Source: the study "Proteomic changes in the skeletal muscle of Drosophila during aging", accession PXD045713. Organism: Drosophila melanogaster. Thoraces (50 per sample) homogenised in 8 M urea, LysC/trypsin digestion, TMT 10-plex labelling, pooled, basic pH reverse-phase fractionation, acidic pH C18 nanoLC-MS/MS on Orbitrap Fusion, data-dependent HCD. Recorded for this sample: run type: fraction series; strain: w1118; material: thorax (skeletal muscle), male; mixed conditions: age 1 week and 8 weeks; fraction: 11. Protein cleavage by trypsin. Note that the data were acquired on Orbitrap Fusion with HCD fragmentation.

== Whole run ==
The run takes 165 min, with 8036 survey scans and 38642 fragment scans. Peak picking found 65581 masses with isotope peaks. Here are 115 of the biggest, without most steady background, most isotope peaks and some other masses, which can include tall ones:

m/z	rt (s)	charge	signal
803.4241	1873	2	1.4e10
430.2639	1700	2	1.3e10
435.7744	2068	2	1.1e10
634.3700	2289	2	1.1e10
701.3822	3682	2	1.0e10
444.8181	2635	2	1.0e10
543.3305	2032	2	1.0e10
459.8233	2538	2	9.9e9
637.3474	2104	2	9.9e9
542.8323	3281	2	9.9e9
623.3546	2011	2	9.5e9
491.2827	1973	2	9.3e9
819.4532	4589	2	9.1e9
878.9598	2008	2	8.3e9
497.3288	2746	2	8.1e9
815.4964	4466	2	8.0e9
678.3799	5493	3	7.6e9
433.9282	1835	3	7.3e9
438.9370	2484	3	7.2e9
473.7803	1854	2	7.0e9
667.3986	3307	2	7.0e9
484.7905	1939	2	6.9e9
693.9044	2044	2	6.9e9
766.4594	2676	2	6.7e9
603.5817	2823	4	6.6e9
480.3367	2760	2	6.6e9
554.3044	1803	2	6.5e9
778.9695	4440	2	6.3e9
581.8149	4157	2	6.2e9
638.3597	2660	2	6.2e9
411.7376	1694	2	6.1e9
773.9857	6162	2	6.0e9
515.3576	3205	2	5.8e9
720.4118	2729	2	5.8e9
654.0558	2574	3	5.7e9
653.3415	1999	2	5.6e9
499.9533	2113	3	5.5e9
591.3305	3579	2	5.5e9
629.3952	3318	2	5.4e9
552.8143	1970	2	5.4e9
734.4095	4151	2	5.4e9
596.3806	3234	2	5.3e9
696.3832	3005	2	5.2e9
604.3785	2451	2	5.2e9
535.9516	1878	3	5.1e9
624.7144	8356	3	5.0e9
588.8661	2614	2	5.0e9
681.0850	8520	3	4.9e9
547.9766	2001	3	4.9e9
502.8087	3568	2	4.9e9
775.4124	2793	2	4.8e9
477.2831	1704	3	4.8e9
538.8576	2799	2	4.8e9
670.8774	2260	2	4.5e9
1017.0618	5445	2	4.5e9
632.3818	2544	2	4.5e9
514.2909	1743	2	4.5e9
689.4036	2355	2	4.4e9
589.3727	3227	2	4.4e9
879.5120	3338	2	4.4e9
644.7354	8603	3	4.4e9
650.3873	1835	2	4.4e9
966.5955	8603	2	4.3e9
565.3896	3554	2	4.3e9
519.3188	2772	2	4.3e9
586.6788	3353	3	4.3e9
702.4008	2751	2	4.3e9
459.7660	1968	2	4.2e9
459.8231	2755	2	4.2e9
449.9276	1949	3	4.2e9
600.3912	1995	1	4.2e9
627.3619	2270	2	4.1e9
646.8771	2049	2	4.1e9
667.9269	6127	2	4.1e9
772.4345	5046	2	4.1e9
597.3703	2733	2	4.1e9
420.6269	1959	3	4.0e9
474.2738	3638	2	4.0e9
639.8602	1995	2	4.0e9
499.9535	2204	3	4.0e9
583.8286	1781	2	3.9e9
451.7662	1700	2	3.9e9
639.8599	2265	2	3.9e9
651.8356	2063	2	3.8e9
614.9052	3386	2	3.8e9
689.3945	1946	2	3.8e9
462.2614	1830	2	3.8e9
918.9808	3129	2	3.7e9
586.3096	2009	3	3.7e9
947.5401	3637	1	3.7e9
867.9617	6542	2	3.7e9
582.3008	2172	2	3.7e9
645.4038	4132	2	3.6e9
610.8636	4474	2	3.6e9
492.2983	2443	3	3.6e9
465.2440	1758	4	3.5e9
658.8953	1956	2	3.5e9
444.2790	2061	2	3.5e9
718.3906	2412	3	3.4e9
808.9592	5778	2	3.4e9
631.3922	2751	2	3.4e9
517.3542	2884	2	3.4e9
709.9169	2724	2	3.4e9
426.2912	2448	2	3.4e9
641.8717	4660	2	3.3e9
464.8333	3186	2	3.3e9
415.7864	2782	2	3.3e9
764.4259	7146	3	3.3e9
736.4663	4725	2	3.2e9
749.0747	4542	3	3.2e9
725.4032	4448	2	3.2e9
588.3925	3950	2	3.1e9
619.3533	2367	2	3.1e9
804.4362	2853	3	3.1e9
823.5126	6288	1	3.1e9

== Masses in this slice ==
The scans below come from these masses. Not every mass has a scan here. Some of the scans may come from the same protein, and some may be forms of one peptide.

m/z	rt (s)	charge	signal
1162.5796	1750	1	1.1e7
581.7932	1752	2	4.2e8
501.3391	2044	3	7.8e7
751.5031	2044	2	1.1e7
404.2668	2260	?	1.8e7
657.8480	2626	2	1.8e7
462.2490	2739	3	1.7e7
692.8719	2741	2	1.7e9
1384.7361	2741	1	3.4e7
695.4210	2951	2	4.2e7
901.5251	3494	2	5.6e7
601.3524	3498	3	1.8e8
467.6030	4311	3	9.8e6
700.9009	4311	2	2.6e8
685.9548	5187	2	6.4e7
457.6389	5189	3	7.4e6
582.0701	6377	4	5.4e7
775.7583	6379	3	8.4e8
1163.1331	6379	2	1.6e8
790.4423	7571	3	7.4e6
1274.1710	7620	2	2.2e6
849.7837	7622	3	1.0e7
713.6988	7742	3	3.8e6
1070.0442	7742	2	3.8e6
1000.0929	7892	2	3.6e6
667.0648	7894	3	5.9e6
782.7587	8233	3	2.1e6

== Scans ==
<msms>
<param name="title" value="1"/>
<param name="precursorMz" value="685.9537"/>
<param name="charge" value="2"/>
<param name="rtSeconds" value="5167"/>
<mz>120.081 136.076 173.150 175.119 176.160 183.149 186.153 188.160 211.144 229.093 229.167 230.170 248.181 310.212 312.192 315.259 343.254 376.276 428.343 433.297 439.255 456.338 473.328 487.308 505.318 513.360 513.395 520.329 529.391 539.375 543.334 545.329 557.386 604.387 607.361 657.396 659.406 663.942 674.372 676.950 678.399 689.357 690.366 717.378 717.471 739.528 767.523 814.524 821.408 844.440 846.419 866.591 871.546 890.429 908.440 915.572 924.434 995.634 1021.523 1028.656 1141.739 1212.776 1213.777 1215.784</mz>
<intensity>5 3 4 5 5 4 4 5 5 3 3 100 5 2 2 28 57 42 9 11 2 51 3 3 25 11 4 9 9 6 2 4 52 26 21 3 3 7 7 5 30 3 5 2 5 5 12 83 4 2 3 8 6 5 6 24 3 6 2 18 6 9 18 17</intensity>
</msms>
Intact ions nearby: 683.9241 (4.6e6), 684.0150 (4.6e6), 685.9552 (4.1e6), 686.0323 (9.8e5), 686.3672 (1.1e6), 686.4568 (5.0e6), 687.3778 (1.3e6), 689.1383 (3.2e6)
Assignments: 376.276 [y1], 505.318 [y2], 604.387 [y3], 717.471 [y4], 814.524 [y5], 915.572 [y6], 1028.656 [y7], 343.254 [b1], 456.338 [b2], 557.386 [b3], 767.523 [b5], 866.591 [b6], 995.634 [b7], 487.308 [y2-H2O], 539.375 [b3-H2O], 315.259 [a1], 428.343 [a2], 529.391 [a3], 739.528 [a5], 676.950 [p-H2O++], 183.149 [internal PI-CO], 211.144 [internal PI], 310.212 [internal PIV], 312.192 [internal LTP], 439.255 [internal PIVE], 230.170 [intact tag]
First choice: [TMT6plex]-LLTPIVEK[TMT6plex] 99%

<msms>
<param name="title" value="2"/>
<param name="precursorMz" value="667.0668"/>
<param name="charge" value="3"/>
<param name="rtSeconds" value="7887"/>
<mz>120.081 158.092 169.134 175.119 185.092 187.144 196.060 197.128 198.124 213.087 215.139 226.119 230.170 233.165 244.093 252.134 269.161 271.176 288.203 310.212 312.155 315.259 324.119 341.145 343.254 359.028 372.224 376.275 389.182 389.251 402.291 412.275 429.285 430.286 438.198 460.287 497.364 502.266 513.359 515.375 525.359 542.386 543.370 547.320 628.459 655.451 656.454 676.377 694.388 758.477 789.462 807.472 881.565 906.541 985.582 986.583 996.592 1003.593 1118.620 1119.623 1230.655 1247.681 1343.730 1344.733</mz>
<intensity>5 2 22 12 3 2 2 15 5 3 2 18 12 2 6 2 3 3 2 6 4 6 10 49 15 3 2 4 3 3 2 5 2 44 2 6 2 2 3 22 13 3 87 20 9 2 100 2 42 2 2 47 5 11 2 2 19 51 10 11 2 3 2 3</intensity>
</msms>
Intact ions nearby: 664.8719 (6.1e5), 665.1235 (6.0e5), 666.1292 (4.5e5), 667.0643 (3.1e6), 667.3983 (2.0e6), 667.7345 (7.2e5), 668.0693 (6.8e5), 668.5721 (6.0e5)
Assignments: 175.119 [y1], 288.203 [y2], 389.251 [y3], 460.287 [y4], 547.320 [y5], 694.388 [y6], 807.472 [y7], 906.541 [y8], 1003.593 [y9], 1118.620 [y10], 1343.730 [y12], 343.254 [b1], 430.286 [b2], 543.370 [b3], 656.454 [b4], 881.565 [b6], 996.592 [b7], 158.092 [y1-NH3], 271.176 [y2-NH3], 372.224 [y3-NH3], 676.377 [y6-H2O], 789.462 [y7-H2O], 985.582 [y9-H2O], 412.275 [b2-H2O], 525.359 [b3-H2O], 315.259 [a1], 402.291 [a2], 515.375 [a3], 628.459 [a4], 169.134 [internal PV-CO], 185.092 [internal DP-CO], 187.144 [internal TI-CO], 197.128 [internal PV], 198.124 [internal PQ-CO], 213.087 [internal DP], 215.139 [internal TI], 226.119 [internal PQ], 244.093 [internal QD], 310.212 [internal PVL], 312.155 [internal DPV], 341.145 [internal PQD], 438.198 [internal PQDP], 120.081 [imm(F)], 230.170 [intact tag], 986.583 [y9-H2O M+1], 1119.623 [y10 M+1], 1344.733 [y12 M+1]
First choice: [TMT6plex]-ISIIPQDPVLFSATIR 99%

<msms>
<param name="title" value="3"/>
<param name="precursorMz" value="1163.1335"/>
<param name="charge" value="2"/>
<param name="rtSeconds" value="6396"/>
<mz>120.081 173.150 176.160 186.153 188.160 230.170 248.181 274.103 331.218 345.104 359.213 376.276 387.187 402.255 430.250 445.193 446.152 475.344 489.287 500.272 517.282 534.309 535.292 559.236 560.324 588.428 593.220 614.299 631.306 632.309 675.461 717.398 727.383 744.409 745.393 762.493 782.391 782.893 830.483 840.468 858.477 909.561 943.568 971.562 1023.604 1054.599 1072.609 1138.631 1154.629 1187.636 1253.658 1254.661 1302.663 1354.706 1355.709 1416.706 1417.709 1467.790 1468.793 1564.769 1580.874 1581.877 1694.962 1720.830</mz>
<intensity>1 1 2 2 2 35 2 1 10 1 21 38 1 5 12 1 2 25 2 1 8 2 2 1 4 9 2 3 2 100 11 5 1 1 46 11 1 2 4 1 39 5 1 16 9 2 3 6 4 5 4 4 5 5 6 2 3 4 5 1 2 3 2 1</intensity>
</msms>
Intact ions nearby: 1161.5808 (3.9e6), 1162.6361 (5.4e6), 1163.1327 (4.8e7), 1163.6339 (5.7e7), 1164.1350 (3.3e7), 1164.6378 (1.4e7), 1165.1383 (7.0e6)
Assignments: 376.276 [y1], 475.344 [y2], 588.428 [y3], 675.461 [y4], 762.493 [y5], 909.561 [y6], 1023.604 [y7], 1138.631 [y8], 1253.658 [y9], 1354.706 [y10], 1467.790 [y11], 1580.874 [y12], 359.213 [b1], 430.250 [b2], 517.282 [b3], 632.309 [b4], 745.393 [b5], 858.477 [b6], 971.562 [b7], 1072.609 [b8], 1187.636 [b9], 1302.663 [b10], 1416.706 [b11], 614.299 [b4-H2O], 727.383 [b5-H2O], 840.468 [b6-H2O], 1054.599 [b8-H2O], 331.218 [a1], 402.255 [a2], 489.287 [a3], 717.398 [a5], 830.483 [a6], 943.568 [a7], 1154.629 [p-NH3++], 274.103 [internal ASD], 345.104 [internal DDN], 387.187 [internal ASDI], 445.193 [internal LTDD], 446.152 [internal TDDN], 120.081 [imm(F)], 230.170 [intact tag], 1254.661 [y9 M+1], 1355.709 [y10 M+1], 1417.709 [b11 M+1], 1468.793 [y11 M+1], 1581.877 [y12 M+1]
First choice: [TMT6plex]-EASDIILTDDNFSSIVK[TMT6plex] 99%

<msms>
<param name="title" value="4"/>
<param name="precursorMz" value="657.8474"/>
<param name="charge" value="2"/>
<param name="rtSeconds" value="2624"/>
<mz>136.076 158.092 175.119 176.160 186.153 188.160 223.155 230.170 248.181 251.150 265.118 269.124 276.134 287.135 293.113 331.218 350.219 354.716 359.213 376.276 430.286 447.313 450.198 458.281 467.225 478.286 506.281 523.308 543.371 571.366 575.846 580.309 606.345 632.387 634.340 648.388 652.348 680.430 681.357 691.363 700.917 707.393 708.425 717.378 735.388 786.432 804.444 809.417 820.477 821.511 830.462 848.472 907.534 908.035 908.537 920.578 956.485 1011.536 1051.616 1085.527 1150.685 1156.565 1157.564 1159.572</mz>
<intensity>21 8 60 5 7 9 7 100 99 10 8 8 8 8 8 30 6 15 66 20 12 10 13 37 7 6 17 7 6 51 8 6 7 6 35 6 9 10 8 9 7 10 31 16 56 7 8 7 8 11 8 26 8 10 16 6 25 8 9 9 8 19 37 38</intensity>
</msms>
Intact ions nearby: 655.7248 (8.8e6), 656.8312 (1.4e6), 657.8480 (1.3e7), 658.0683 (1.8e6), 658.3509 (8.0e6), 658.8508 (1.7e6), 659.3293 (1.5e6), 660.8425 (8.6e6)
Assignments: 175.119 [y1], 467.225 [y3], 580.309 [y4], 681.357 [y5], 809.417 [y6], 956.485 [y7], 359.213 [b1], 506.281 [b2], 634.340 [b3], 735.388 [b4], 848.472 [b5], 1011.536 [b6], 158.092 [y1-NH3], 287.135 [y2-NH3], 450.198 [y3-NH3], 717.378 [b4-H2O], 830.462 [b5-H2O], 331.218 [a1], 478.286 [a2], 606.345 [a3], 707.393 [a4], 820.477 [a5], 136.076 [imm(Y)], 230.170 [intact tag]
First choice: [TMT6plex]-EFQTIYER 99%

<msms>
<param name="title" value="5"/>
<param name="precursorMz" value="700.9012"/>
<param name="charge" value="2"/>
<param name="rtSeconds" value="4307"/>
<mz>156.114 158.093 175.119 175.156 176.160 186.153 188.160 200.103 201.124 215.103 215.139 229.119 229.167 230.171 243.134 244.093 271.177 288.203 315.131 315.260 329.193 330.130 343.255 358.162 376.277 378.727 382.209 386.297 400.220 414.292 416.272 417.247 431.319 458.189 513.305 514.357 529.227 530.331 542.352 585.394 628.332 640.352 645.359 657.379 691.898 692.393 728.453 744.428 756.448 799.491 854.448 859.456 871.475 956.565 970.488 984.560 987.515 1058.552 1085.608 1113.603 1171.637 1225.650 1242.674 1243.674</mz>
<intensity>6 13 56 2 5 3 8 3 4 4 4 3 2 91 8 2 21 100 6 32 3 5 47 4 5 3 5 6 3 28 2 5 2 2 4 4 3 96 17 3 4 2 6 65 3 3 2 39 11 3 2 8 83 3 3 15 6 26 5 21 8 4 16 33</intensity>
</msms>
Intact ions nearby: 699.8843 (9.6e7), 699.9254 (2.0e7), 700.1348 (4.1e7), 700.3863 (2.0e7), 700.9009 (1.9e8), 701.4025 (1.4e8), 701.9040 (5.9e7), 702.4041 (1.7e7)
Assignments: 175.119 [y1], 288.203 [y2], 417.247 [y3], 530.331 [y4], 645.359 [y5], 744.428 [y6], 859.456 [y7], 987.515 [y8], 1058.552 [y9], 343.255 [b1], 414.292 [b2], 542.352 [b3], 657.379 [b4], 756.448 [b5], 871.475 [b6], 984.560 [b7], 1113.603 [b8], 158.093 [y1-NH3], 271.177 [y2-NH3], 400.220 [y3-NH3], 513.305 [y4-NH3], 628.332 [y5-NH3], 970.488 [y8-NH3], 640.352 [b4-NH3], 854.448 [b6-NH3], 315.260 [a1], 386.297 [a2], 514.357 [a3], 728.453 [a5], 956.565 [a7], 1085.608 [a8], 691.898 [p-H2O++], 692.393 [p-NH3++], 200.103 [internal AQ], 201.124 [internal DL-CO], 215.103 [internal DV], 215.139 [internal LE-CO], 229.119 [internal DL], 243.134 [internal LE], 244.093 [internal QD], 315.131 [internal AQD], 330.130 [internal DVD], 358.162 [internal DLE], 458.189 [internal QDVD], 230.171 [intact tag]
First choice: [TMT6plex]-LAQDVDLELR 99%

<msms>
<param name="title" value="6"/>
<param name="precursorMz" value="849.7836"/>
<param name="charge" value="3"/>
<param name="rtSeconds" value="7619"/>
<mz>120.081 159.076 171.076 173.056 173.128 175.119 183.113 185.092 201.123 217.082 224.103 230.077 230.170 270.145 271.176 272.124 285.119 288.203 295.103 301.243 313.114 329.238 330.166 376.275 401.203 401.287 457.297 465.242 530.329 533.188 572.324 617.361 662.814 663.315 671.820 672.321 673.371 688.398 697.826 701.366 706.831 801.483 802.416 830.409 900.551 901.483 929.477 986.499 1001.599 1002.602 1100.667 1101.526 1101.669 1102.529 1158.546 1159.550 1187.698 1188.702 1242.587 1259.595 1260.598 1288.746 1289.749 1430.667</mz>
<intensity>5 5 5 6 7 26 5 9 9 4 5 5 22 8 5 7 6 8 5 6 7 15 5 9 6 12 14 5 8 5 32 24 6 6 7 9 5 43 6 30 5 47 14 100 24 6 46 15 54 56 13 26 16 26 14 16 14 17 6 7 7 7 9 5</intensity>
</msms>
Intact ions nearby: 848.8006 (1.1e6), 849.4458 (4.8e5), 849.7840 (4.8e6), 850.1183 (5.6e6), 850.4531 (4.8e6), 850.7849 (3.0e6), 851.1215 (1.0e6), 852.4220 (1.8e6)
Assignments: 175.119 [y1], 288.203 [y2], 401.287 [y3], 530.329 [y4], 617.361 [y5], 688.398 [y6], 801.483 [y7], 900.551 [y8], 1001.599 [y9], 1100.667 [y10], 1187.698 [y11], 1288.746 [y12], 329.238 [b1], 457.297 [b2], 572.324 [b3], 701.366 [b4], 830.409 [b5], 929.477 [b6], 986.499 [b7], 1101.526 [b8], 1158.546 [b9], 1259.595 [b10], 271.176 [y2-NH3], 301.243 [a1], 673.371 [a4], 802.416 [a5], 901.483 [a6], 159.076 [internal GT], 173.056 [internal GD], 173.128 [internal VT-CO], 183.113 [internal VT-H2O], 201.123 [internal VT], 217.082 [internal SE], 230.077 [internal GDG], 272.124 [internal VGD], 330.166 [internal SEL], 401.203 [internal LASE], 230.170 [intact tag], 1002.602 [y9 M+1], 1101.669 [y10 M+1], 1102.529 [b8 M+1], 1159.550 [b9 M+1], 1188.702 [y11 M+1], 1260.598 [b10 M+1], 1289.749 [y12 M+1]
First choice: [TMT6plex]-VQDEEVGDGTTSVTVLASELLR 99%

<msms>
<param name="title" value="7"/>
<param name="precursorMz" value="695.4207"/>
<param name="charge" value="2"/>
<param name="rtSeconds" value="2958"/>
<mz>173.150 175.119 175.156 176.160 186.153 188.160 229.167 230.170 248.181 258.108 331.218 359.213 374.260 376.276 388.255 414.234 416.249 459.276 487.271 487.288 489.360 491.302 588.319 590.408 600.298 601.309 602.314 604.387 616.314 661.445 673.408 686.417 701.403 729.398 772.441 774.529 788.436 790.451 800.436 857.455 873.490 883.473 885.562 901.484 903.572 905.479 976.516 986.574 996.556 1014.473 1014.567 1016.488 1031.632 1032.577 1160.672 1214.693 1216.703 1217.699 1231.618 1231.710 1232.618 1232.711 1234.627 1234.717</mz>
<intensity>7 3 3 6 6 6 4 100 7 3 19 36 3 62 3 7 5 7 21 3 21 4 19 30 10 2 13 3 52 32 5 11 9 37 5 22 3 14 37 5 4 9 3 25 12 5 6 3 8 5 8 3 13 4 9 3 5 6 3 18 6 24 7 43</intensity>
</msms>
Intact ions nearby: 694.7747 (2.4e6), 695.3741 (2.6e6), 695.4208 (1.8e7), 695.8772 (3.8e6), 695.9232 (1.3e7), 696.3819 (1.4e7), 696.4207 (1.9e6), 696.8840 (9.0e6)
Assignments: 376.276 [y1], 489.360 [y2], 590.408 [y3], 661.445 [y4], 774.529 [y5], 903.572 [y6], 1031.632 [y7], 359.213 [b1], 487.271 [b2], 616.314 [b3], 729.398 [b4], 800.436 [b5], 901.484 [b6], 1014.567 [b7], 885.562 [y6-H2O], 883.473 [b6-H2O], 996.556 [b7-H2O], 331.218 [a1], 459.276 [a2], 588.319 [a3], 701.403 [a4], 772.441 [a5], 873.490 [a6], 986.574 [a7], 686.417 [p-H2O++], 258.108 [internal QE], 230.170 [intact tag]
First choice: [TMT6plex]-EQELATLK[TMT6plex] 99%
Likely also present: [TMT6plex]-WADGEIDK[TMT6plex], 2+, precursor 696.38. Ions: 487.288 [b2], 491.302 [y2], 602.314 [b3], 604.387 [y3], 790.451 [y5], 905.479 [y6], 976.516 [y7], 1016.488 [b7]

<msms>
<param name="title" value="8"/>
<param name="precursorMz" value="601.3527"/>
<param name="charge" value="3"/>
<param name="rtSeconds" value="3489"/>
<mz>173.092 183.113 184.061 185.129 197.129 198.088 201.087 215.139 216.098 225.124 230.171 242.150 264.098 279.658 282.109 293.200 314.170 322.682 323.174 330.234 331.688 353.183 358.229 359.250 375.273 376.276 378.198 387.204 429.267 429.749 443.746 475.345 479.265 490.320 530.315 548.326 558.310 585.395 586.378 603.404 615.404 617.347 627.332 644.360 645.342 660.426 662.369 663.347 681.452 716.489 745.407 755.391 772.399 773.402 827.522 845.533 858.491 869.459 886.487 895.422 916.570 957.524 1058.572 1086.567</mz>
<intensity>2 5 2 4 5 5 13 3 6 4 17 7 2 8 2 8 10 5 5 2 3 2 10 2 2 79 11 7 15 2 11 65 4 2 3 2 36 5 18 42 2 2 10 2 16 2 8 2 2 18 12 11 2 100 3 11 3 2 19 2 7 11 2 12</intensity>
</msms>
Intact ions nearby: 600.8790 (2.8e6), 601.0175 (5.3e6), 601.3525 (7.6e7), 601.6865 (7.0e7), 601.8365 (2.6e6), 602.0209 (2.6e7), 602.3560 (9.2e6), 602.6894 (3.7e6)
Assignments: 376.276 [y1], 475.345 [y2], 603.404 [y3], 716.489 [y4], 845.533 [y5], 916.570 [y6], 358.229 [b1], 429.267 [b2], 558.310 [b3], 645.342 [b4], 773.402 [b5], 886.487 [b6], 957.524 [b7], 1086.567 [b8], 359.250 [y1-NH3], 585.395 [y3-H2O], 586.378 [y3-NH3], 827.522 [y5-H2O], 627.332 [b4-H2O], 755.391 [b5-H2O], 869.459 [b6-NH3], 330.234 [a1], 530.315 [a3], 617.347 [a4], 745.407 [a5], 858.491 [a6], 1058.572 [a8], 173.092 [internal AE-CO], 185.129 [internal IA], 198.088 [internal SQ-H2O], 201.087 [internal AE], 216.098 [internal SQ], 242.150 [internal QI], 314.170 [internal IAE], 230.171 [intact tag]
First choice: [TMT6plex]-QAESQIAELQVK[TMT6plex] 99%

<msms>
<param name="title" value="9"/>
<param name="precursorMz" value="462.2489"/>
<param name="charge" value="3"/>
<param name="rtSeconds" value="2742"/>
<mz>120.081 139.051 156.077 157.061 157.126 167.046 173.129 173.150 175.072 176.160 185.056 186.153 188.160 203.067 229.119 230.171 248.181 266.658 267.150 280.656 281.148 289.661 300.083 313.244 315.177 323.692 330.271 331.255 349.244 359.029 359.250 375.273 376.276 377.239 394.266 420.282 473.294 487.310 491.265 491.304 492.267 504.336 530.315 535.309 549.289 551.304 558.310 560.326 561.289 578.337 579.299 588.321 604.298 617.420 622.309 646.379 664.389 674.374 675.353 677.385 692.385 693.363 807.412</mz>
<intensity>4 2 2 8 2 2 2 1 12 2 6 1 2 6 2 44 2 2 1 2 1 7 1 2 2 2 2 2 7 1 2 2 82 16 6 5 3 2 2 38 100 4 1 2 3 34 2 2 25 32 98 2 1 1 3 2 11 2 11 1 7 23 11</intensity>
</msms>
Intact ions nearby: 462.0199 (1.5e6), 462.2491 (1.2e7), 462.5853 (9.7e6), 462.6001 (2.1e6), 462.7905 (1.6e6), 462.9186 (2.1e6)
Assignments: 376.276 [y1], 491.304 [y2], 578.337 [y3], 693.363 [y4], 377.239 [b1], 492.267 [b2], 579.299 [b3], 692.385 [b4], 807.412 [b5], 359.250 [y1-NH3], 473.294 [y2-H2O], 560.326 [y3-H2O], 675.353 [y4-H2O], 561.289 [b3-H2O], 674.374 [b4-H2O], 349.244 [a1], 551.304 [a3], 664.389 [a4], 175.072 [internal DS-CO], 185.056 [internal DS-H2O], 203.067 [internal DS], 229.119 [internal ID], 120.081 [imm(F)], 230.171 [intact tag]
First choice: [TMT6plex]-FDSIDSDK[TMT6plex] 99%

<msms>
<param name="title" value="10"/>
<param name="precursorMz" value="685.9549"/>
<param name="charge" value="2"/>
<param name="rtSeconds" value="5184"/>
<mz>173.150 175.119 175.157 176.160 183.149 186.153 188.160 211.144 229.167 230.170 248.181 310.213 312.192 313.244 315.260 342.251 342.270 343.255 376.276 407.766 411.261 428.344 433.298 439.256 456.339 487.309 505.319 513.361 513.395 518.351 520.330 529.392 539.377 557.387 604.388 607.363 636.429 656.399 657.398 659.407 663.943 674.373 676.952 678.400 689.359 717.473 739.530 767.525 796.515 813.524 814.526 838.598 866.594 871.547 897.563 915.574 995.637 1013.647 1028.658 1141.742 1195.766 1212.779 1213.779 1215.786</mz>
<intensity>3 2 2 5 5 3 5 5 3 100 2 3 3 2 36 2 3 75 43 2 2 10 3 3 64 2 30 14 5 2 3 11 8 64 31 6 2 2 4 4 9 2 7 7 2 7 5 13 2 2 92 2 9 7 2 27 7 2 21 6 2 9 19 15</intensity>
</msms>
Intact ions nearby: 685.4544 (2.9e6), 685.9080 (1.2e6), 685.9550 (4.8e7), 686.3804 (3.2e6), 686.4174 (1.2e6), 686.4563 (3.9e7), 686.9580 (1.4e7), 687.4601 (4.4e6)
Same precursor as scan 1 and at about the same time. Shared peaks include that scan's b7, y1, y2, y3, y4, y5, y6 and y7.
Assignments: 376.276 [y1], 505.319 [y2], 604.388 [y3], 717.473 [y4], 814.526 [y5], 407.766 [y5++], 915.574 [y6], 1028.658 [y7], 343.255 [b1], 456.339 [b2], 557.387 [b3], 767.525 [b5], 866.594 [b6], 995.637 [b7], 487.309 [y2-H2O], 796.515 [y5-H2O], 897.563 [y6-H2O], 539.377 [b3-H2O], 636.429 [b4-H2O], 315.260 [a1], 428.344 [a2], 529.392 [a3], 739.530 [a5], 838.598 [a6], 676.952 [p-H2O++], 183.149 [internal PI-CO], 211.144 [internal PI], 310.213 [internal PIV], 312.192 [internal LTP], 411.261 [internal TPIV], 439.256 [internal PIVE], 230.170 [intact tag]
First choice: [TMT6plex]-LLTPIVEK[TMT6plex] 99%

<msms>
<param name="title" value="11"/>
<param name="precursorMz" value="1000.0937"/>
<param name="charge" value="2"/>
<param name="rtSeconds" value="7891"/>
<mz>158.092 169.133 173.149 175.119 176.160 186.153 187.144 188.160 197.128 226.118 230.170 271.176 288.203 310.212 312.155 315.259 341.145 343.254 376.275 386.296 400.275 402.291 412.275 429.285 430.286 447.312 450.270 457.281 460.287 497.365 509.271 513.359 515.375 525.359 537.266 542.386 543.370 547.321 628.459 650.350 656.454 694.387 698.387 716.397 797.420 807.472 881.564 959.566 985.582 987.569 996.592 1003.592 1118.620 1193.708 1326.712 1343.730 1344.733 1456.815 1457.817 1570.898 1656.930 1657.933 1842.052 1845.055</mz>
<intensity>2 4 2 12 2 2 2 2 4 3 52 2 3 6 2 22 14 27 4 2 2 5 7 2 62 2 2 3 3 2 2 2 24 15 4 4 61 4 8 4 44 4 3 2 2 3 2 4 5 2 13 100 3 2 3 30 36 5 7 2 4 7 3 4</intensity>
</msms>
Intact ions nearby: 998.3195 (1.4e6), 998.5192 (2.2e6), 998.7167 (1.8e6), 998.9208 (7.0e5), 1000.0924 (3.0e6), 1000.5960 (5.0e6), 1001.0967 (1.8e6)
The same neutral mass as scan 2, at another charge and at about the same time. Recurring here: that scan's y2, y4, y5, y6, y7, y9, y10 and y12.
Assignments: 175.119 [y1], 288.203 [y2], 460.287 [y4], 547.321 [y5], 694.387 [y6], 807.472 [y7], 1003.592 [y9], 1118.620 [y10], 1343.730 [y12], 1456.815 [y13], 1656.930 [y15], 343.254 [b1], 430.286 [b2], 543.370 [b3], 656.454 [b4], 881.564 [b6], 996.592 [b7], 158.092 [y1-NH3], 271.176 [y2-NH3], 985.582 [y9-H2O], 1326.712 [y12-NH3], 412.275 [b2-H2O], 525.359 [b3-H2O], 315.259 [a1], 402.291 [a2], 515.375 [a3], 628.459 [a4], 169.133 [internal PV-CO], 197.128 [internal PV], 226.118 [internal PQ], 310.212 [internal PVL], 312.155 [internal DPV], 341.145 [internal PQD], 457.281 [internal PVLF], 537.266 [internal PQDPV], 650.350 [internal PQDPVL], 230.170 [intact tag], 1344.733 [y12 M+1], 1457.817 [y13 M+1], 1657.933 [y15 M+1]
First choice: [TMT6plex]-ISIIPQDPVLFSATIR 99%

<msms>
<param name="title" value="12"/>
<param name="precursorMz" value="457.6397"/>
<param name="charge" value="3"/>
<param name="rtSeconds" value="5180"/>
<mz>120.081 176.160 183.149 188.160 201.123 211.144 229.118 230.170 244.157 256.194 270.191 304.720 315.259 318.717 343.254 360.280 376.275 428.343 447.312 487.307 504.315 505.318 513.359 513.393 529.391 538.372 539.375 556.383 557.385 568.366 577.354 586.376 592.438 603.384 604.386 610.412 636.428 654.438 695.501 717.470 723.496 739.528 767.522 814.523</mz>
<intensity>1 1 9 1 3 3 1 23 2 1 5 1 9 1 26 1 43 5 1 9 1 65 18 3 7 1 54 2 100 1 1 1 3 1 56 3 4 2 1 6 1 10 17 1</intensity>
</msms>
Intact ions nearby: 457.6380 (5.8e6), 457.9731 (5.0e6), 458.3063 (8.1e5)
The same neutral mass as scan 10, in a different charge state and at about the same time. The peaks in common include that scan's b1, b3, b5, y1, y2, y3, y4 and y5.
Assignments: 376.275 [y1], 505.318 [y2], 604.386 [y3], 717.470 [y4], 814.523 [y5], 343.254 [b1], 557.385 [b3], 654.438 [b4], 767.522 [b5], 487.307 [y2-H2O], 244.157 [y2-H2O++], 586.376 [y3-H2O], 539.375 [b3-H2O], 636.428 [b4-H2O], 315.259 [a1], 428.343 [a2], 529.391 [a3], 739.528 [a5], 183.149 [internal PI-CO], 201.123 [internal VE-CO], 211.144 [internal PI], 229.118 [internal VE], 230.170 [intact tag]
First choice: [TMT6plex]-LLTPIVEK[TMT6plex] 99%

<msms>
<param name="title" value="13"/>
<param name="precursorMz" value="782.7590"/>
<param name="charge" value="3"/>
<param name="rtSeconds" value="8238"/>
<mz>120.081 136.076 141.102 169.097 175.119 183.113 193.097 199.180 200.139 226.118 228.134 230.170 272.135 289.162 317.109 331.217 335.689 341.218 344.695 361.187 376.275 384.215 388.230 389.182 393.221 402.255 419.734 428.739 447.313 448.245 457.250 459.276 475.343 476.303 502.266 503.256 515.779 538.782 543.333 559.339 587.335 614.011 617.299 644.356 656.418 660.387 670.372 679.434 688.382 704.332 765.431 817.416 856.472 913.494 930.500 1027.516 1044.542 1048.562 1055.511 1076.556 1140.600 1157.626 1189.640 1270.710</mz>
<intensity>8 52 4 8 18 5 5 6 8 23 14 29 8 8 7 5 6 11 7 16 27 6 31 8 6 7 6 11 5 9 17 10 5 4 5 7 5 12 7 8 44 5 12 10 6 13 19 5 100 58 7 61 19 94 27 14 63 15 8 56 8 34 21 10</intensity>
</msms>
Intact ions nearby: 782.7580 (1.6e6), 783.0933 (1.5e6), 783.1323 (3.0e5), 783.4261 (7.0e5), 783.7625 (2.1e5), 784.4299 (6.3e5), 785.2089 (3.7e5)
Assignments: 175.119 [y1], 289.162 [y2], 388.230 [y3], 503.256 [y4], 617.299 [y5], 704.332 [y6], 817.416 [y7], 930.500 [y8], 1044.542 [y9], 1157.626 [y10], 1270.710 [y11], 331.217 [b1], 402.255 [b2], 459.276 [b3], 587.335 [b4], 688.382 [b5], 856.472 [b7], 913.494 [b8], 1076.556 [b9], 1189.640 [b10], 272.135 [y2-NH3], 1027.516 [y9-NH3], 1140.600 [y10-NH3], 670.372 [b5-H2O], 559.339 [a4], 660.387 [a5], 1048.562 [a9], 141.102 [internal PA-CO], 169.097 [internal PA], 200.139 [internal IN-CO], 226.118 [internal PAG], 228.134 [internal IN], 317.109 [internal SND], 341.218 [internal LIN], 389.182 [internal PAGY], 502.266 [internal PAGYL], 136.076 [imm(Y)], 230.170 [intact tag]
First choice: [TMT6plex]-TAGQTPAGYLINLLSNDVNR 99%

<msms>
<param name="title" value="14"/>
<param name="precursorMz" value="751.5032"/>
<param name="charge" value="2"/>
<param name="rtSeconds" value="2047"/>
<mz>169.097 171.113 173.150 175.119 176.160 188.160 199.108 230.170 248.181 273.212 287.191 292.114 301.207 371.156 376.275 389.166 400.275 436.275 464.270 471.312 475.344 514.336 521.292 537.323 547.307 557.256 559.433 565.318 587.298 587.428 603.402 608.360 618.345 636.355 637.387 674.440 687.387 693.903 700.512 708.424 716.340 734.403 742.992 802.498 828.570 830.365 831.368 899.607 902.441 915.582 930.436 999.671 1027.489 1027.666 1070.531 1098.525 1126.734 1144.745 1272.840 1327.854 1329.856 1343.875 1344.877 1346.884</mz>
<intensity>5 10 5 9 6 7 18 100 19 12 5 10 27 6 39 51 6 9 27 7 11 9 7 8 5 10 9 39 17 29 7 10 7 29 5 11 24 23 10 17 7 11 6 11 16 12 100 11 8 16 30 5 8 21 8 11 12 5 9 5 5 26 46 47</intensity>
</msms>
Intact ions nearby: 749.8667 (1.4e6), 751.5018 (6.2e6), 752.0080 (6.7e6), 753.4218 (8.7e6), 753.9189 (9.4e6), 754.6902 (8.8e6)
Assignments: 376.275 [y1], 475.344 [y2], 603.402 [y3], 674.440 [y4], 802.498 [y5], 915.582 [y6], 587.428 [b1], 700.512 [b2], 828.570 [b3], 899.607 [b4], 1027.666 [b5], 514.336 [b5++], 1126.734 [b6], 559.433 [a1], 999.671 [a5], 742.992 [p-NH3++], 230.170 [intact tag]
First choice: [TMT6plex]-K[TMT6plex]LQAQVK[TMT6plex] 99%

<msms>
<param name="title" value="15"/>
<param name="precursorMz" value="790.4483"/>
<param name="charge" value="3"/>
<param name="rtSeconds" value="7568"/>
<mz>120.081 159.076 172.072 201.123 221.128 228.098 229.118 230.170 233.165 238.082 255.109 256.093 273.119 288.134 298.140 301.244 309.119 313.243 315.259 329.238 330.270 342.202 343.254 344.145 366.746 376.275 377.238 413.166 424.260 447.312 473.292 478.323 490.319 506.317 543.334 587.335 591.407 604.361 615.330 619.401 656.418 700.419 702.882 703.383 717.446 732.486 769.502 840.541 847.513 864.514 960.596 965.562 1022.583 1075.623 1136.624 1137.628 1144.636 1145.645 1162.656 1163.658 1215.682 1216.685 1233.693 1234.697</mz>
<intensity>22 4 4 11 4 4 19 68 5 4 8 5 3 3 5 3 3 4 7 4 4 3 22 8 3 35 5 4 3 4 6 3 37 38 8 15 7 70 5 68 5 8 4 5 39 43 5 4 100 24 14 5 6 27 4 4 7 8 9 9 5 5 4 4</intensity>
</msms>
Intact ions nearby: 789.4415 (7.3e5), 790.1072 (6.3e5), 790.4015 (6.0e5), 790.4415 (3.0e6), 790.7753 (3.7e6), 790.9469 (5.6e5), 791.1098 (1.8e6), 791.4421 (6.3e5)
Assignments: 376.275 [y1], 490.319 [y2], 604.361 [y3], 717.446 [y4], 864.514 [y5], 965.562 [y6], 1022.583 [y7], 1136.624 [y8], 343.254 [b1], 506.317 [b2], 619.401 [b3], 732.486 [b4], 847.513 [b5], 960.596 [b6], 1075.623 [b7], 1162.656 [b8], 1233.693 [b9], 473.292 [y2-NH3], 587.335 [y3-NH3], 700.419 [y4-NH3], 1144.636 [b8-H2O], 1215.682 [b9-H2O], 315.259 [a1], 478.323 [a2], 591.407 [a3], 159.076 [internal SA], 172.072 [internal NG], 201.123 [internal ID-CO], 229.118 [internal ID], 255.109 [internal SAN-H2O], 273.119 [internal SAN], 342.202 [internal LID], 344.145 [internal DLD], 120.081 [imm(F)], 230.170 [intact tag], 1137.628 [y8 M+1], 1145.645 [b8-H2O M+1], 1163.658 [b8 M+1], 1216.685 [b9-H2O M+1], 1234.697 [b9 M+1]
First choice: [TMT6plex]-LYLIDLDSANGTFLNNK[TMT6plex] 90%

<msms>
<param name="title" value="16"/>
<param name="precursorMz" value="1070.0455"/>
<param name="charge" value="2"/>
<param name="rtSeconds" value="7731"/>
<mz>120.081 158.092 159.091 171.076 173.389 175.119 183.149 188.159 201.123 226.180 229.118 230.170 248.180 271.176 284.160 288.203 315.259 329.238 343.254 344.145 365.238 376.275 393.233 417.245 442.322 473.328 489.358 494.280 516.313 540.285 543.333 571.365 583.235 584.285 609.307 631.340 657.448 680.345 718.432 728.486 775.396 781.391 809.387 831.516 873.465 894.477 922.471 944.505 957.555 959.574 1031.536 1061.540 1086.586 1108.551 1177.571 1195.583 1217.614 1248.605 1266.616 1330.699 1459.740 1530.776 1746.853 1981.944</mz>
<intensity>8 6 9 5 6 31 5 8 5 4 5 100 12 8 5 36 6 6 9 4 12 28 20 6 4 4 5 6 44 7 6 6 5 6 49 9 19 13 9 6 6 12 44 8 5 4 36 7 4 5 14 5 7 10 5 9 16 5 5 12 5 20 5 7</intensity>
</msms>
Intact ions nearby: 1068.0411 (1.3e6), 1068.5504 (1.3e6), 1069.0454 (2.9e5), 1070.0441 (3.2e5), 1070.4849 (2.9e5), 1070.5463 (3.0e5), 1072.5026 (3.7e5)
Assignments: 175.119 [y1], 288.203 [y2], 417.245 [y3], 516.313 [y4], 631.340 [y5], 873.465 [y7], 944.505 [y8], 1031.536 [y9], 1217.614 [y10], 1330.699 [y11], 1459.740 [y12], 1530.776 [y13], 1746.853 [y15], 393.233 [b1], 494.280 [b2], 609.307 [b3], 680.345 [b4], 809.387 [b5], 922.471 [b6], 1108.551 [b7], 1195.583 [b8], 1266.616 [b9], 158.092 [y1-NH3], 271.176 [y2-NH3], 1177.571 [b8-H2O], 1248.605 [b9-H2O], 365.238 [a1], 781.391 [a5], 894.477 [a6], 201.123 [internal VE-CO], 229.118 [internal VE], 344.145 [internal EDV], 159.091 [imm(W)], 230.170 [intact tag]
First choice: [TMT6plex]-YTDAELWSALEDVELR 99%

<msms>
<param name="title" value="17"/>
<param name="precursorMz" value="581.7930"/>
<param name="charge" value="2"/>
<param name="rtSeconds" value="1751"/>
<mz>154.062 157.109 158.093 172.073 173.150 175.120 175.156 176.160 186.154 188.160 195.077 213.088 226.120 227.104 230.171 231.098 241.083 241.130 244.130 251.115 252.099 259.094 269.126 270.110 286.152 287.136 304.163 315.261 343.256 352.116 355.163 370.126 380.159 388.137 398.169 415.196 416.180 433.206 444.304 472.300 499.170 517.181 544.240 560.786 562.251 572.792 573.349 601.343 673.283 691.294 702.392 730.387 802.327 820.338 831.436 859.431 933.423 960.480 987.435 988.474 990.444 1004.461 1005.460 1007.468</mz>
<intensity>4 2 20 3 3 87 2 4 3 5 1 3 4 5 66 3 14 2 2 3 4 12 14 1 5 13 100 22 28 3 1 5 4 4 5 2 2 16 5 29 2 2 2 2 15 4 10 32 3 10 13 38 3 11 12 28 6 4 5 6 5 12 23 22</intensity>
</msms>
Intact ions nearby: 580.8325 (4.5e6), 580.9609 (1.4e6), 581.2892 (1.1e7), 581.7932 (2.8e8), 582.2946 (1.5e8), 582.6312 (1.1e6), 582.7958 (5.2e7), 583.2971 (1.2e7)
Assignments: 175.120 [y1], 304.163 [y2], 433.206 [y3], 562.251 [y4], 691.294 [y5], 820.338 [y6], 343.256 [b1], 472.300 [b2], 601.343 [b3], 730.387 [b4], 859.431 [b5], 988.474 [b6], 157.109 [y1-H2O], 158.093 [y1-NH3], 286.152 [y2-H2O], 287.136 [y2-NH3], 415.196 [y3-H2O], 416.180 [y3-NH3], 544.240 [y4-H2O], 673.283 [y5-H2O], 802.327 [y6-H2O], 315.261 [a1], 444.304 [a2], 573.349 [a3], 702.392 [a4], 831.436 [a5], 960.480 [a6], 572.792 [p-H2O++], 231.098 [internal EE-CO], 241.083 [internal EE-H2O], 259.094 [internal EE], 370.126 [internal EEE-H2O], 388.137 [internal EEE], 517.181 [internal EEEE], 230.171 [intact tag]
First choice: [TMT6plex]-IEEEEER 85%; else [TMT6plex]-LEEEEER 10%

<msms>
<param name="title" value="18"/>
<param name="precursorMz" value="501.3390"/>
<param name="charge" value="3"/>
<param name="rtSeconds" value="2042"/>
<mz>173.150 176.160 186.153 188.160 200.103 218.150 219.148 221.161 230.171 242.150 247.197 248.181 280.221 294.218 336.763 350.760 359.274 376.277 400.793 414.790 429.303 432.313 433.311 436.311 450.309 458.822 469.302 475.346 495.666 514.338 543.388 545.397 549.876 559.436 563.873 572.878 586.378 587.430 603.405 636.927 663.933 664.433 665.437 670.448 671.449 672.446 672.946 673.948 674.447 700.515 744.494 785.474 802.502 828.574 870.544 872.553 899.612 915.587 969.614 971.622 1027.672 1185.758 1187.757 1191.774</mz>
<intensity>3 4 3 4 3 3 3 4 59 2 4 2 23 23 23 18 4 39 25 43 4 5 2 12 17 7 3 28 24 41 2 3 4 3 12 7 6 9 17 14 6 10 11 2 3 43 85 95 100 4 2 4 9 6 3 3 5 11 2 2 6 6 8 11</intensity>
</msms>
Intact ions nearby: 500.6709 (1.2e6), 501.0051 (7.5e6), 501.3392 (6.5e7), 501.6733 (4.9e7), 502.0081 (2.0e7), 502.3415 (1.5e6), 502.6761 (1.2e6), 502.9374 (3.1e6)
The same neutral mass as scan 14, at another charge and at about the same time. The peaks in common include that scan's b5, b5++, y1, y2, y3, y4, y5 and y6.
Assignments: 376.277 [y1], 475.346 [y2], 603.405 [y3], 674.447 [y4], 802.502 [y5], 915.587 [y6], 587.430 [b1], 294.218 [b1++], 700.515 [b2], 350.760 [b2++], 828.574 [b3], 414.790 [b3++], 899.612 [b4], 450.309 [b4++], 1027.672 [b5], 514.338 [b5++], 563.873 [b6++], 586.378 [y3-NH3], 785.474 [y5-NH3], 559.436 [a1], 495.666 [p-NH3+++], 200.103 [internal QA], 242.150 [internal LQ], 230.171 [intact tag]
First choice: [TMT6plex]-K[TMT6plex]LQAQVK[TMT6plex] 99%

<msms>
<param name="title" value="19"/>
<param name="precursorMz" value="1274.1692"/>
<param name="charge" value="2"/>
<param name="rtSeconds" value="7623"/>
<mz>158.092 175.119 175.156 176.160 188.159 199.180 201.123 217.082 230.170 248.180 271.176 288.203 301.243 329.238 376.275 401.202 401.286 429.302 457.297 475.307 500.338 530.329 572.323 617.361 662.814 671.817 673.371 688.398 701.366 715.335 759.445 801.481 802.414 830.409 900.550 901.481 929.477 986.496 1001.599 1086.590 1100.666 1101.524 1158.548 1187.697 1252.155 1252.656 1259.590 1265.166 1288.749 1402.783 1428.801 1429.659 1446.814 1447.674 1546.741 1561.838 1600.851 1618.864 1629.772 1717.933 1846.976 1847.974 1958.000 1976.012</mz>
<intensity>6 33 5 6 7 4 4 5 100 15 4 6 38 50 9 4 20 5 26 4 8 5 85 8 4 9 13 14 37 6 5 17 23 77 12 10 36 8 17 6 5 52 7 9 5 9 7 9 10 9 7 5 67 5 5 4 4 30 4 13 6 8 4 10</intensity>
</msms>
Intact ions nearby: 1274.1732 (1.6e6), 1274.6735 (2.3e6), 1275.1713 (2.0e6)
Same neutral mass as scan 6, at another charge and at about the same time. Shared peaks include scan 6's y5, y6, y7, y8, y9, y10, y11 and y12.
Assignments: 175.119 [y1], 288.203 [y2], 401.286 [y3], 530.329 [y4], 617.361 [y5], 688.398 [y6], 801.481 [y7], 900.550 [y8], 1001.599 [y9], 1100.666 [y10], 1187.697 [y11], 1288.749 [y12], 1446.814 [y14], 1561.838 [y15], 1618.864 [y16], 1717.933 [y17], 1846.976 [y18], 1976.012 [y19], 329.238 [b1], 457.297 [b2], 572.323 [b3], 701.366 [b4], 830.409 [b5], 929.477 [b6], 986.496 [b7], 1101.524 [b8], 1158.548 [b9], 1259.590 [b10], 1447.674 [b12], 1546.741 [b13], 158.092 [y1-NH3], 271.176 [y2-NH3], 1428.801 [y14-H2O], 1600.851 [y16-H2O], 1958.000 [y19-H2O], 1429.659 [b12-H2O], 1629.772 [b14-H2O], 301.243 [a1], 429.302 [a2], 673.371 [a4], 802.414 [a5], 901.481 [a6], 1265.166 [p-H2O++], 201.123 [internal VT], 217.082 [internal SE], 401.202 [internal LASE], 230.170 [intact tag], 1847.974 [y18 M+1]
First choice: [TMT6plex]-VQDEEVGDGTTSVTVLASELLR 99%

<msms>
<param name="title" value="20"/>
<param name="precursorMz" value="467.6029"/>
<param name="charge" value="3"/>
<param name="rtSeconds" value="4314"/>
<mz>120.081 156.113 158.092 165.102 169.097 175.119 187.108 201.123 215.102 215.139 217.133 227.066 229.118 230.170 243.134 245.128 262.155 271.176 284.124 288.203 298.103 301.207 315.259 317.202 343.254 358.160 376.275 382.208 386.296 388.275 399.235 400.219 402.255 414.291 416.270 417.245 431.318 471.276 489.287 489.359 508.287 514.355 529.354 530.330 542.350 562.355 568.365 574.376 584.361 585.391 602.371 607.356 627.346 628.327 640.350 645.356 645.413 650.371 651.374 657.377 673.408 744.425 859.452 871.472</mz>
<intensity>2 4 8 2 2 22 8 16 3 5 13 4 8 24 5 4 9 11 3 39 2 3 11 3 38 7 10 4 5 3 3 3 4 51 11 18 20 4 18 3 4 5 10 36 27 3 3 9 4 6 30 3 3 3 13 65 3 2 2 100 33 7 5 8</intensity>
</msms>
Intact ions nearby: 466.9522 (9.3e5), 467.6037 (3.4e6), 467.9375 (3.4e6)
The same neutral mass as scan 5, in a different charge state and at about the same time. Shared peaks include scan 5's b6, y1, y2, y3, y4, y5, y6 and y7.
Assignments: 175.119 [y1], 288.203 [y2], 417.245 [y3], 530.330 [y4], 645.356 [y5], 744.425 [y6], 859.452 [y7], 343.254 [b1], 414.291 [b2], 542.350 [b3], 657.377 [b4], 871.472 [b6], 158.092 [y1-NH3], 271.176 [y2-NH3], 399.235 [y3-H2O], 400.219 [y3-NH3], 627.346 [y5-H2O], 628.327 [y5-NH3], 640.350 [b4-NH3], 315.259 [a1], 386.296 [a2], 514.355 [a3], 187.108 [internal DV-CO], 201.123 [internal DL-CO], 215.102 [internal DV], 215.139 [internal LE-CO], 229.118 [internal DL], 243.134 [internal LE], 358.160 [internal DLE], 230.170 [intact tag]
First choice: [TMT6plex]-LAQDVDLELR 99%

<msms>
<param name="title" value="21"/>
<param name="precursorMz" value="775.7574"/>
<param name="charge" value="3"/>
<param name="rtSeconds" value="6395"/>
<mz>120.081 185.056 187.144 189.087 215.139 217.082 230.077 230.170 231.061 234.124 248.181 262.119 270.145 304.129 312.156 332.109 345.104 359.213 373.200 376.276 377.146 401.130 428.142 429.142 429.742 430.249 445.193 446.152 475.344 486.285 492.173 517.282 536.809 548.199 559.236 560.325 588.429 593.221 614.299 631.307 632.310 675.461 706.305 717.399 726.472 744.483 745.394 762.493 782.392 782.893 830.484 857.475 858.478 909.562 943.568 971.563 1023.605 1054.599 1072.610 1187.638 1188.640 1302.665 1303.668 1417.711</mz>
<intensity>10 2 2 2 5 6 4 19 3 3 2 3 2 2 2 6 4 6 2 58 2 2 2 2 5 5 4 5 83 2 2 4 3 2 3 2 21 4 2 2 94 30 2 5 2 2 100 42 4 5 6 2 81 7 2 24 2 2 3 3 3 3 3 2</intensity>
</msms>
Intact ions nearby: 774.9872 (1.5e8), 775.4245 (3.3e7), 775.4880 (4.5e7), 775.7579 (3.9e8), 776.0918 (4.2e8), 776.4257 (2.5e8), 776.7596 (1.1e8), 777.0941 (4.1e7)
Same neutral mass as scan 3, in a different charge state and at about the same time. The peaks in common include scan 3's b10, y1, y2, y3, y4, y5, y6 and y7.
Assignments: 376.276 [y1], 475.344 [y2], 588.429 [y3], 675.461 [y4], 762.493 [y5], 909.562 [y6], 1023.605 [y7], 359.213 [b1], 430.249 [b2], 517.282 [b3], 632.310 [b4], 745.394 [b5], 858.478 [b6], 971.563 [b7], 1072.610 [b8], 1187.638 [b9], 1302.665 [b10], 744.483 [y5-H2O], 614.299 [b4-H2O], 1054.599 [b8-H2O], 717.399 [a5], 830.484 [a6], 943.568 [a7], 187.144 [internal LT-CO], 189.087 [internal TD-CO], 215.139 [internal LT], 217.082 [internal TD], 230.077 [internal DN], 231.061 [internal DD], 234.124 [internal NF-CO], 262.119 [internal NF], 332.109 [internal TDD], 345.104 [internal DDN], 377.146 [internal DNF], 445.193 [internal LTDD], 446.152 [internal TDDN], 492.173 [internal DDNF], 120.081 [imm(F)], 230.170 [intact tag], 1188.640 [b9 M+1], 1303.668 [b10 M+1]
First choice: [TMT6plex]-EASDIILTDDNFSSIVK[TMT6plex] 99%

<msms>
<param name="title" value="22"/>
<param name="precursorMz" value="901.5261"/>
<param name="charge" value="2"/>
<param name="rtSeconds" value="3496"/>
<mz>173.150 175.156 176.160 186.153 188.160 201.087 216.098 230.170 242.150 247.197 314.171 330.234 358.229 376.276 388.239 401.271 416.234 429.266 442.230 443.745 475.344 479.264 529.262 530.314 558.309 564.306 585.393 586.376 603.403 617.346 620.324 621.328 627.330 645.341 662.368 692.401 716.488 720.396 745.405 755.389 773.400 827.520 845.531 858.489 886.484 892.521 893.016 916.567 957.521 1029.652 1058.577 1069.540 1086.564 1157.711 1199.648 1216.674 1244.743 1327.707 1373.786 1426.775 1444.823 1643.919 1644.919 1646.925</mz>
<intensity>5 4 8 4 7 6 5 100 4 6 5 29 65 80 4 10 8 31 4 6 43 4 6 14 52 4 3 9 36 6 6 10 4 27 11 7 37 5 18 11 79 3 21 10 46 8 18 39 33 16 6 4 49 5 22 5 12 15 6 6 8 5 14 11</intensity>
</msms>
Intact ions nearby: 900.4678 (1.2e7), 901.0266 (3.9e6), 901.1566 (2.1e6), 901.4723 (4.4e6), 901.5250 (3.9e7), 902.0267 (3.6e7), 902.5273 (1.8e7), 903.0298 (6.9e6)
Same neutral mass as scan 8, at another charge and at about the same time. Shared peaks include scan 8's b7, b8, y1, y2, y3, y4, y5 and y6.
Assignments: 376.276 [y1], 475.344 [y2], 603.403 [y3], 716.488 [y4], 845.531 [y5], 916.567 [y6], 1029.652 [y7], 1157.711 [y8], 1244.743 [y9], 1373.786 [y10], 1444.823 [y11], 358.229 [b1], 429.266 [b2], 558.309 [b3], 645.341 [b4], 773.400 [b5], 886.484 [b6], 957.521 [b7], 1086.564 [b8], 1199.648 [b9], 1327.707 [b10], 1426.775 [b11], 585.393 [y3-H2O], 586.376 [y3-NH3], 827.520 [y5-H2O], 627.330 [b4-H2O], 755.389 [b5-H2O], 1069.540 [b8-NH3], 330.234 [a1], 401.271 [a2], 530.314 [a3], 617.346 [a4], 745.405 [a5], 858.489 [a6], 892.521 [p-H2O++], 893.016 [p-NH3++], 201.087 [internal AE], 216.098 [internal SQ], 242.150 [internal QI], 314.171 [internal IAE], 442.230 [internal QIAE], 230.170 [intact tag]
First choice: [TMT6plex]-QAESQIAELQVK[TMT6plex] 99%

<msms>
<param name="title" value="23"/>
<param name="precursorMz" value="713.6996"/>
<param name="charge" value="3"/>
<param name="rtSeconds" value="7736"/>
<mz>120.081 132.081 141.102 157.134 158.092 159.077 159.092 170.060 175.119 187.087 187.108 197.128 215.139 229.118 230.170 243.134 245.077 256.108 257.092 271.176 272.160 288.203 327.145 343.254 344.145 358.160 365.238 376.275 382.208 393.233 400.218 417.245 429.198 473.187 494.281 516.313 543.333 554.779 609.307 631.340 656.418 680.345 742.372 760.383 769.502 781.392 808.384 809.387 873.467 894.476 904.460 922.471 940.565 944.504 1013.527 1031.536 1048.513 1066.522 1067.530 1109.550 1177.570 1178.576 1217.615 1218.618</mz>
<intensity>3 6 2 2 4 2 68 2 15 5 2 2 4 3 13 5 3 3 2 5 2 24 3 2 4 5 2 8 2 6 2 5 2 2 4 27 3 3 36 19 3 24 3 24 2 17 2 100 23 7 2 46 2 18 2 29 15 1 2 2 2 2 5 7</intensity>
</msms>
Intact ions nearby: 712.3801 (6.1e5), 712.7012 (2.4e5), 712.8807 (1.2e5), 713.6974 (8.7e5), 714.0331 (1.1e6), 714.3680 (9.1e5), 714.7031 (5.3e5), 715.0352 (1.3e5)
Same neutral mass as scan 16, at another charge and at about the same time. The peaks in common include that scan's y2, y3, y4, y5, y7, y8, y9 and y10.
Assignments: 175.119 [y1], 288.203 [y2], 417.245 [y3], 516.313 [y4], 631.340 [y5], 760.383 [y6], 873.467 [y7], 944.504 [y8], 1031.536 [y9], 1217.615 [y10], 393.233 [b1], 494.281 [b2], 609.307 [b3], 680.345 [b4], 809.387 [b5], 922.471 [b6], 158.092 [y1-NH3], 271.176 [y2-NH3], 400.218 [y3-NH3], 742.372 [y6-H2O], 1013.527 [y9-H2O], 904.460 [b6-H2O], 1177.570 [b8-H2O], 365.238 [a1], 781.392 [a5], 894.476 [a6], 159.077 [internal SA], 215.139 [internal EL-CO], 229.118 [internal VE], 243.134 [internal EL], 245.077 [internal ED], 272.160 [internal SAL], 344.145 [internal EDV], 358.160 [internal LED], 429.198 [internal DAEL], 473.187 [internal EDVE], 159.092 [imm(W)], 230.170 [intact tag], 1178.576 [b8-H2O M+1], 1218.618 [y10 M+1]
First choice: [TMT6plex]-YTDAELWSALEDVELR 99%

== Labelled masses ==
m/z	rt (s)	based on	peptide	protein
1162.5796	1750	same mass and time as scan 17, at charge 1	[TMT6plex]-IEEEEER	zip (or a close relative)
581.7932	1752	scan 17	[TMT6plex]-IEEEEER	zip (or a close relative)
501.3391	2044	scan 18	[TMT6plex]-K[TMT6plex]LQAQVK[TMT6plex]	zip
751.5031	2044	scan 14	[TMT6plex]-K[TMT6plex]LQAQVK[TMT6plex]	zip
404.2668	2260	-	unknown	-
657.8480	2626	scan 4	[TMT6plex]-EFQTIYER	ArgRS
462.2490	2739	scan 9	[TMT6plex]-FDSIDSDK[TMT6plex]	PMCA
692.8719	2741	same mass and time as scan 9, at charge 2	[TMT6plex]-FDSIDSDK[TMT6plex]	PMCA
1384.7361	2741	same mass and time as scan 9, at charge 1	[TMT6plex]-FDSIDSDK[TMT6plex]	PMCA
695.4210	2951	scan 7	[TMT6plex]-EQELATLK[TMT6plex]	zip
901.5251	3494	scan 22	[TMT6plex]-QAESQIAELQVK[TMT6plex]	zip
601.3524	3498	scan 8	[TMT6plex]-QAESQIAELQVK[TMT6plex]	zip
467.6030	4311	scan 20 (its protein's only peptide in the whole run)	[TMT6plex]-LAQDVDLELR	Complex III assembly factor LYRM7 (A2VES4) (rests on one peptide)
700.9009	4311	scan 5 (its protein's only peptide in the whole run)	[TMT6plex]-LAQDVDLELR	Complex III assembly factor LYRM7 (A2VES4) (rests on one peptide)
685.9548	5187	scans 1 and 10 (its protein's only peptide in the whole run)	[TMT6plex]-LLTPIVEK[TMT6plex]	glutamyl aminopeptidase (Q86P55) (rests on one peptide)
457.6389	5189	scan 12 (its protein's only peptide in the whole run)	[TMT6plex]-LLTPIVEK[TMT6plex]	glutamyl aminopeptidase (Q86P55) (rests on one peptide)
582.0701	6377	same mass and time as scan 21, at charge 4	[TMT6plex]-EASDIILTDDNFSSIVK[TMT6plex]	PMCA
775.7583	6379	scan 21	[TMT6plex]-EASDIILTDDNFSSIVK[TMT6plex]	PMCA
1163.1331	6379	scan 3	[TMT6plex]-EASDIILTDDNFSSIVK[TMT6plex]	PMCA
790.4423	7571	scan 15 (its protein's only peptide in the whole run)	[TMT6plex]-LYLIDLDSANGTFLNNK[TMT6plex]	RE68879p (Q9W5Q1) (rests on one peptide)
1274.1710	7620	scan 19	[TMT6plex]-VQDEEVGDGTTSVTVLASELLR	CCT2
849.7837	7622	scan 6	[TMT6plex]-VQDEEVGDGTTSVTVLASELLR	CCT2
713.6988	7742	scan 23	[TMT6plex]-YTDAELWSALEDVELR	RE51716p (A8WHL5)
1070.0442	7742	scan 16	[TMT6plex]-YTDAELWSALEDVELR	RE51716p (A8WHL5)
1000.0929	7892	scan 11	[TMT6plex]-ISIIPQDPVLFSATIR	RE51716p (A8WHL5)
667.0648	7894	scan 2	[TMT6plex]-ISIIPQDPVLFSATIR	RE51716p (A8WHL5)
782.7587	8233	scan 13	[TMT6plex]-TAGQTPAGYLINLLSNDVNR	RE51716p (A8WHL5)

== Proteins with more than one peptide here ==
- Scans 2, 11, 13, 16 and 23: 3 peptides of RE51716p (CG5789, A8WHL5). These scans cover residues 263-282, 1213-1228 and 1237-1252 of its 1402 residues.
- Scans 3, 9 and 21: 2 peptides of Calcium-transporting ATPase (PMCA, E6EK18). These scans cover residues 817-833 and 1084-1091 of its 1210 residues.
- Scans 7, 8, 14, 17, 18 and 22: 4 peptides of Myosin heavy chain, non-muscle (zip, Q99323). These scans cover residues 1015-1021, 1257-1264, 1340-1351 and 1733-1739 of its 2057 residues. 1 of the peptides could also come from a close relative.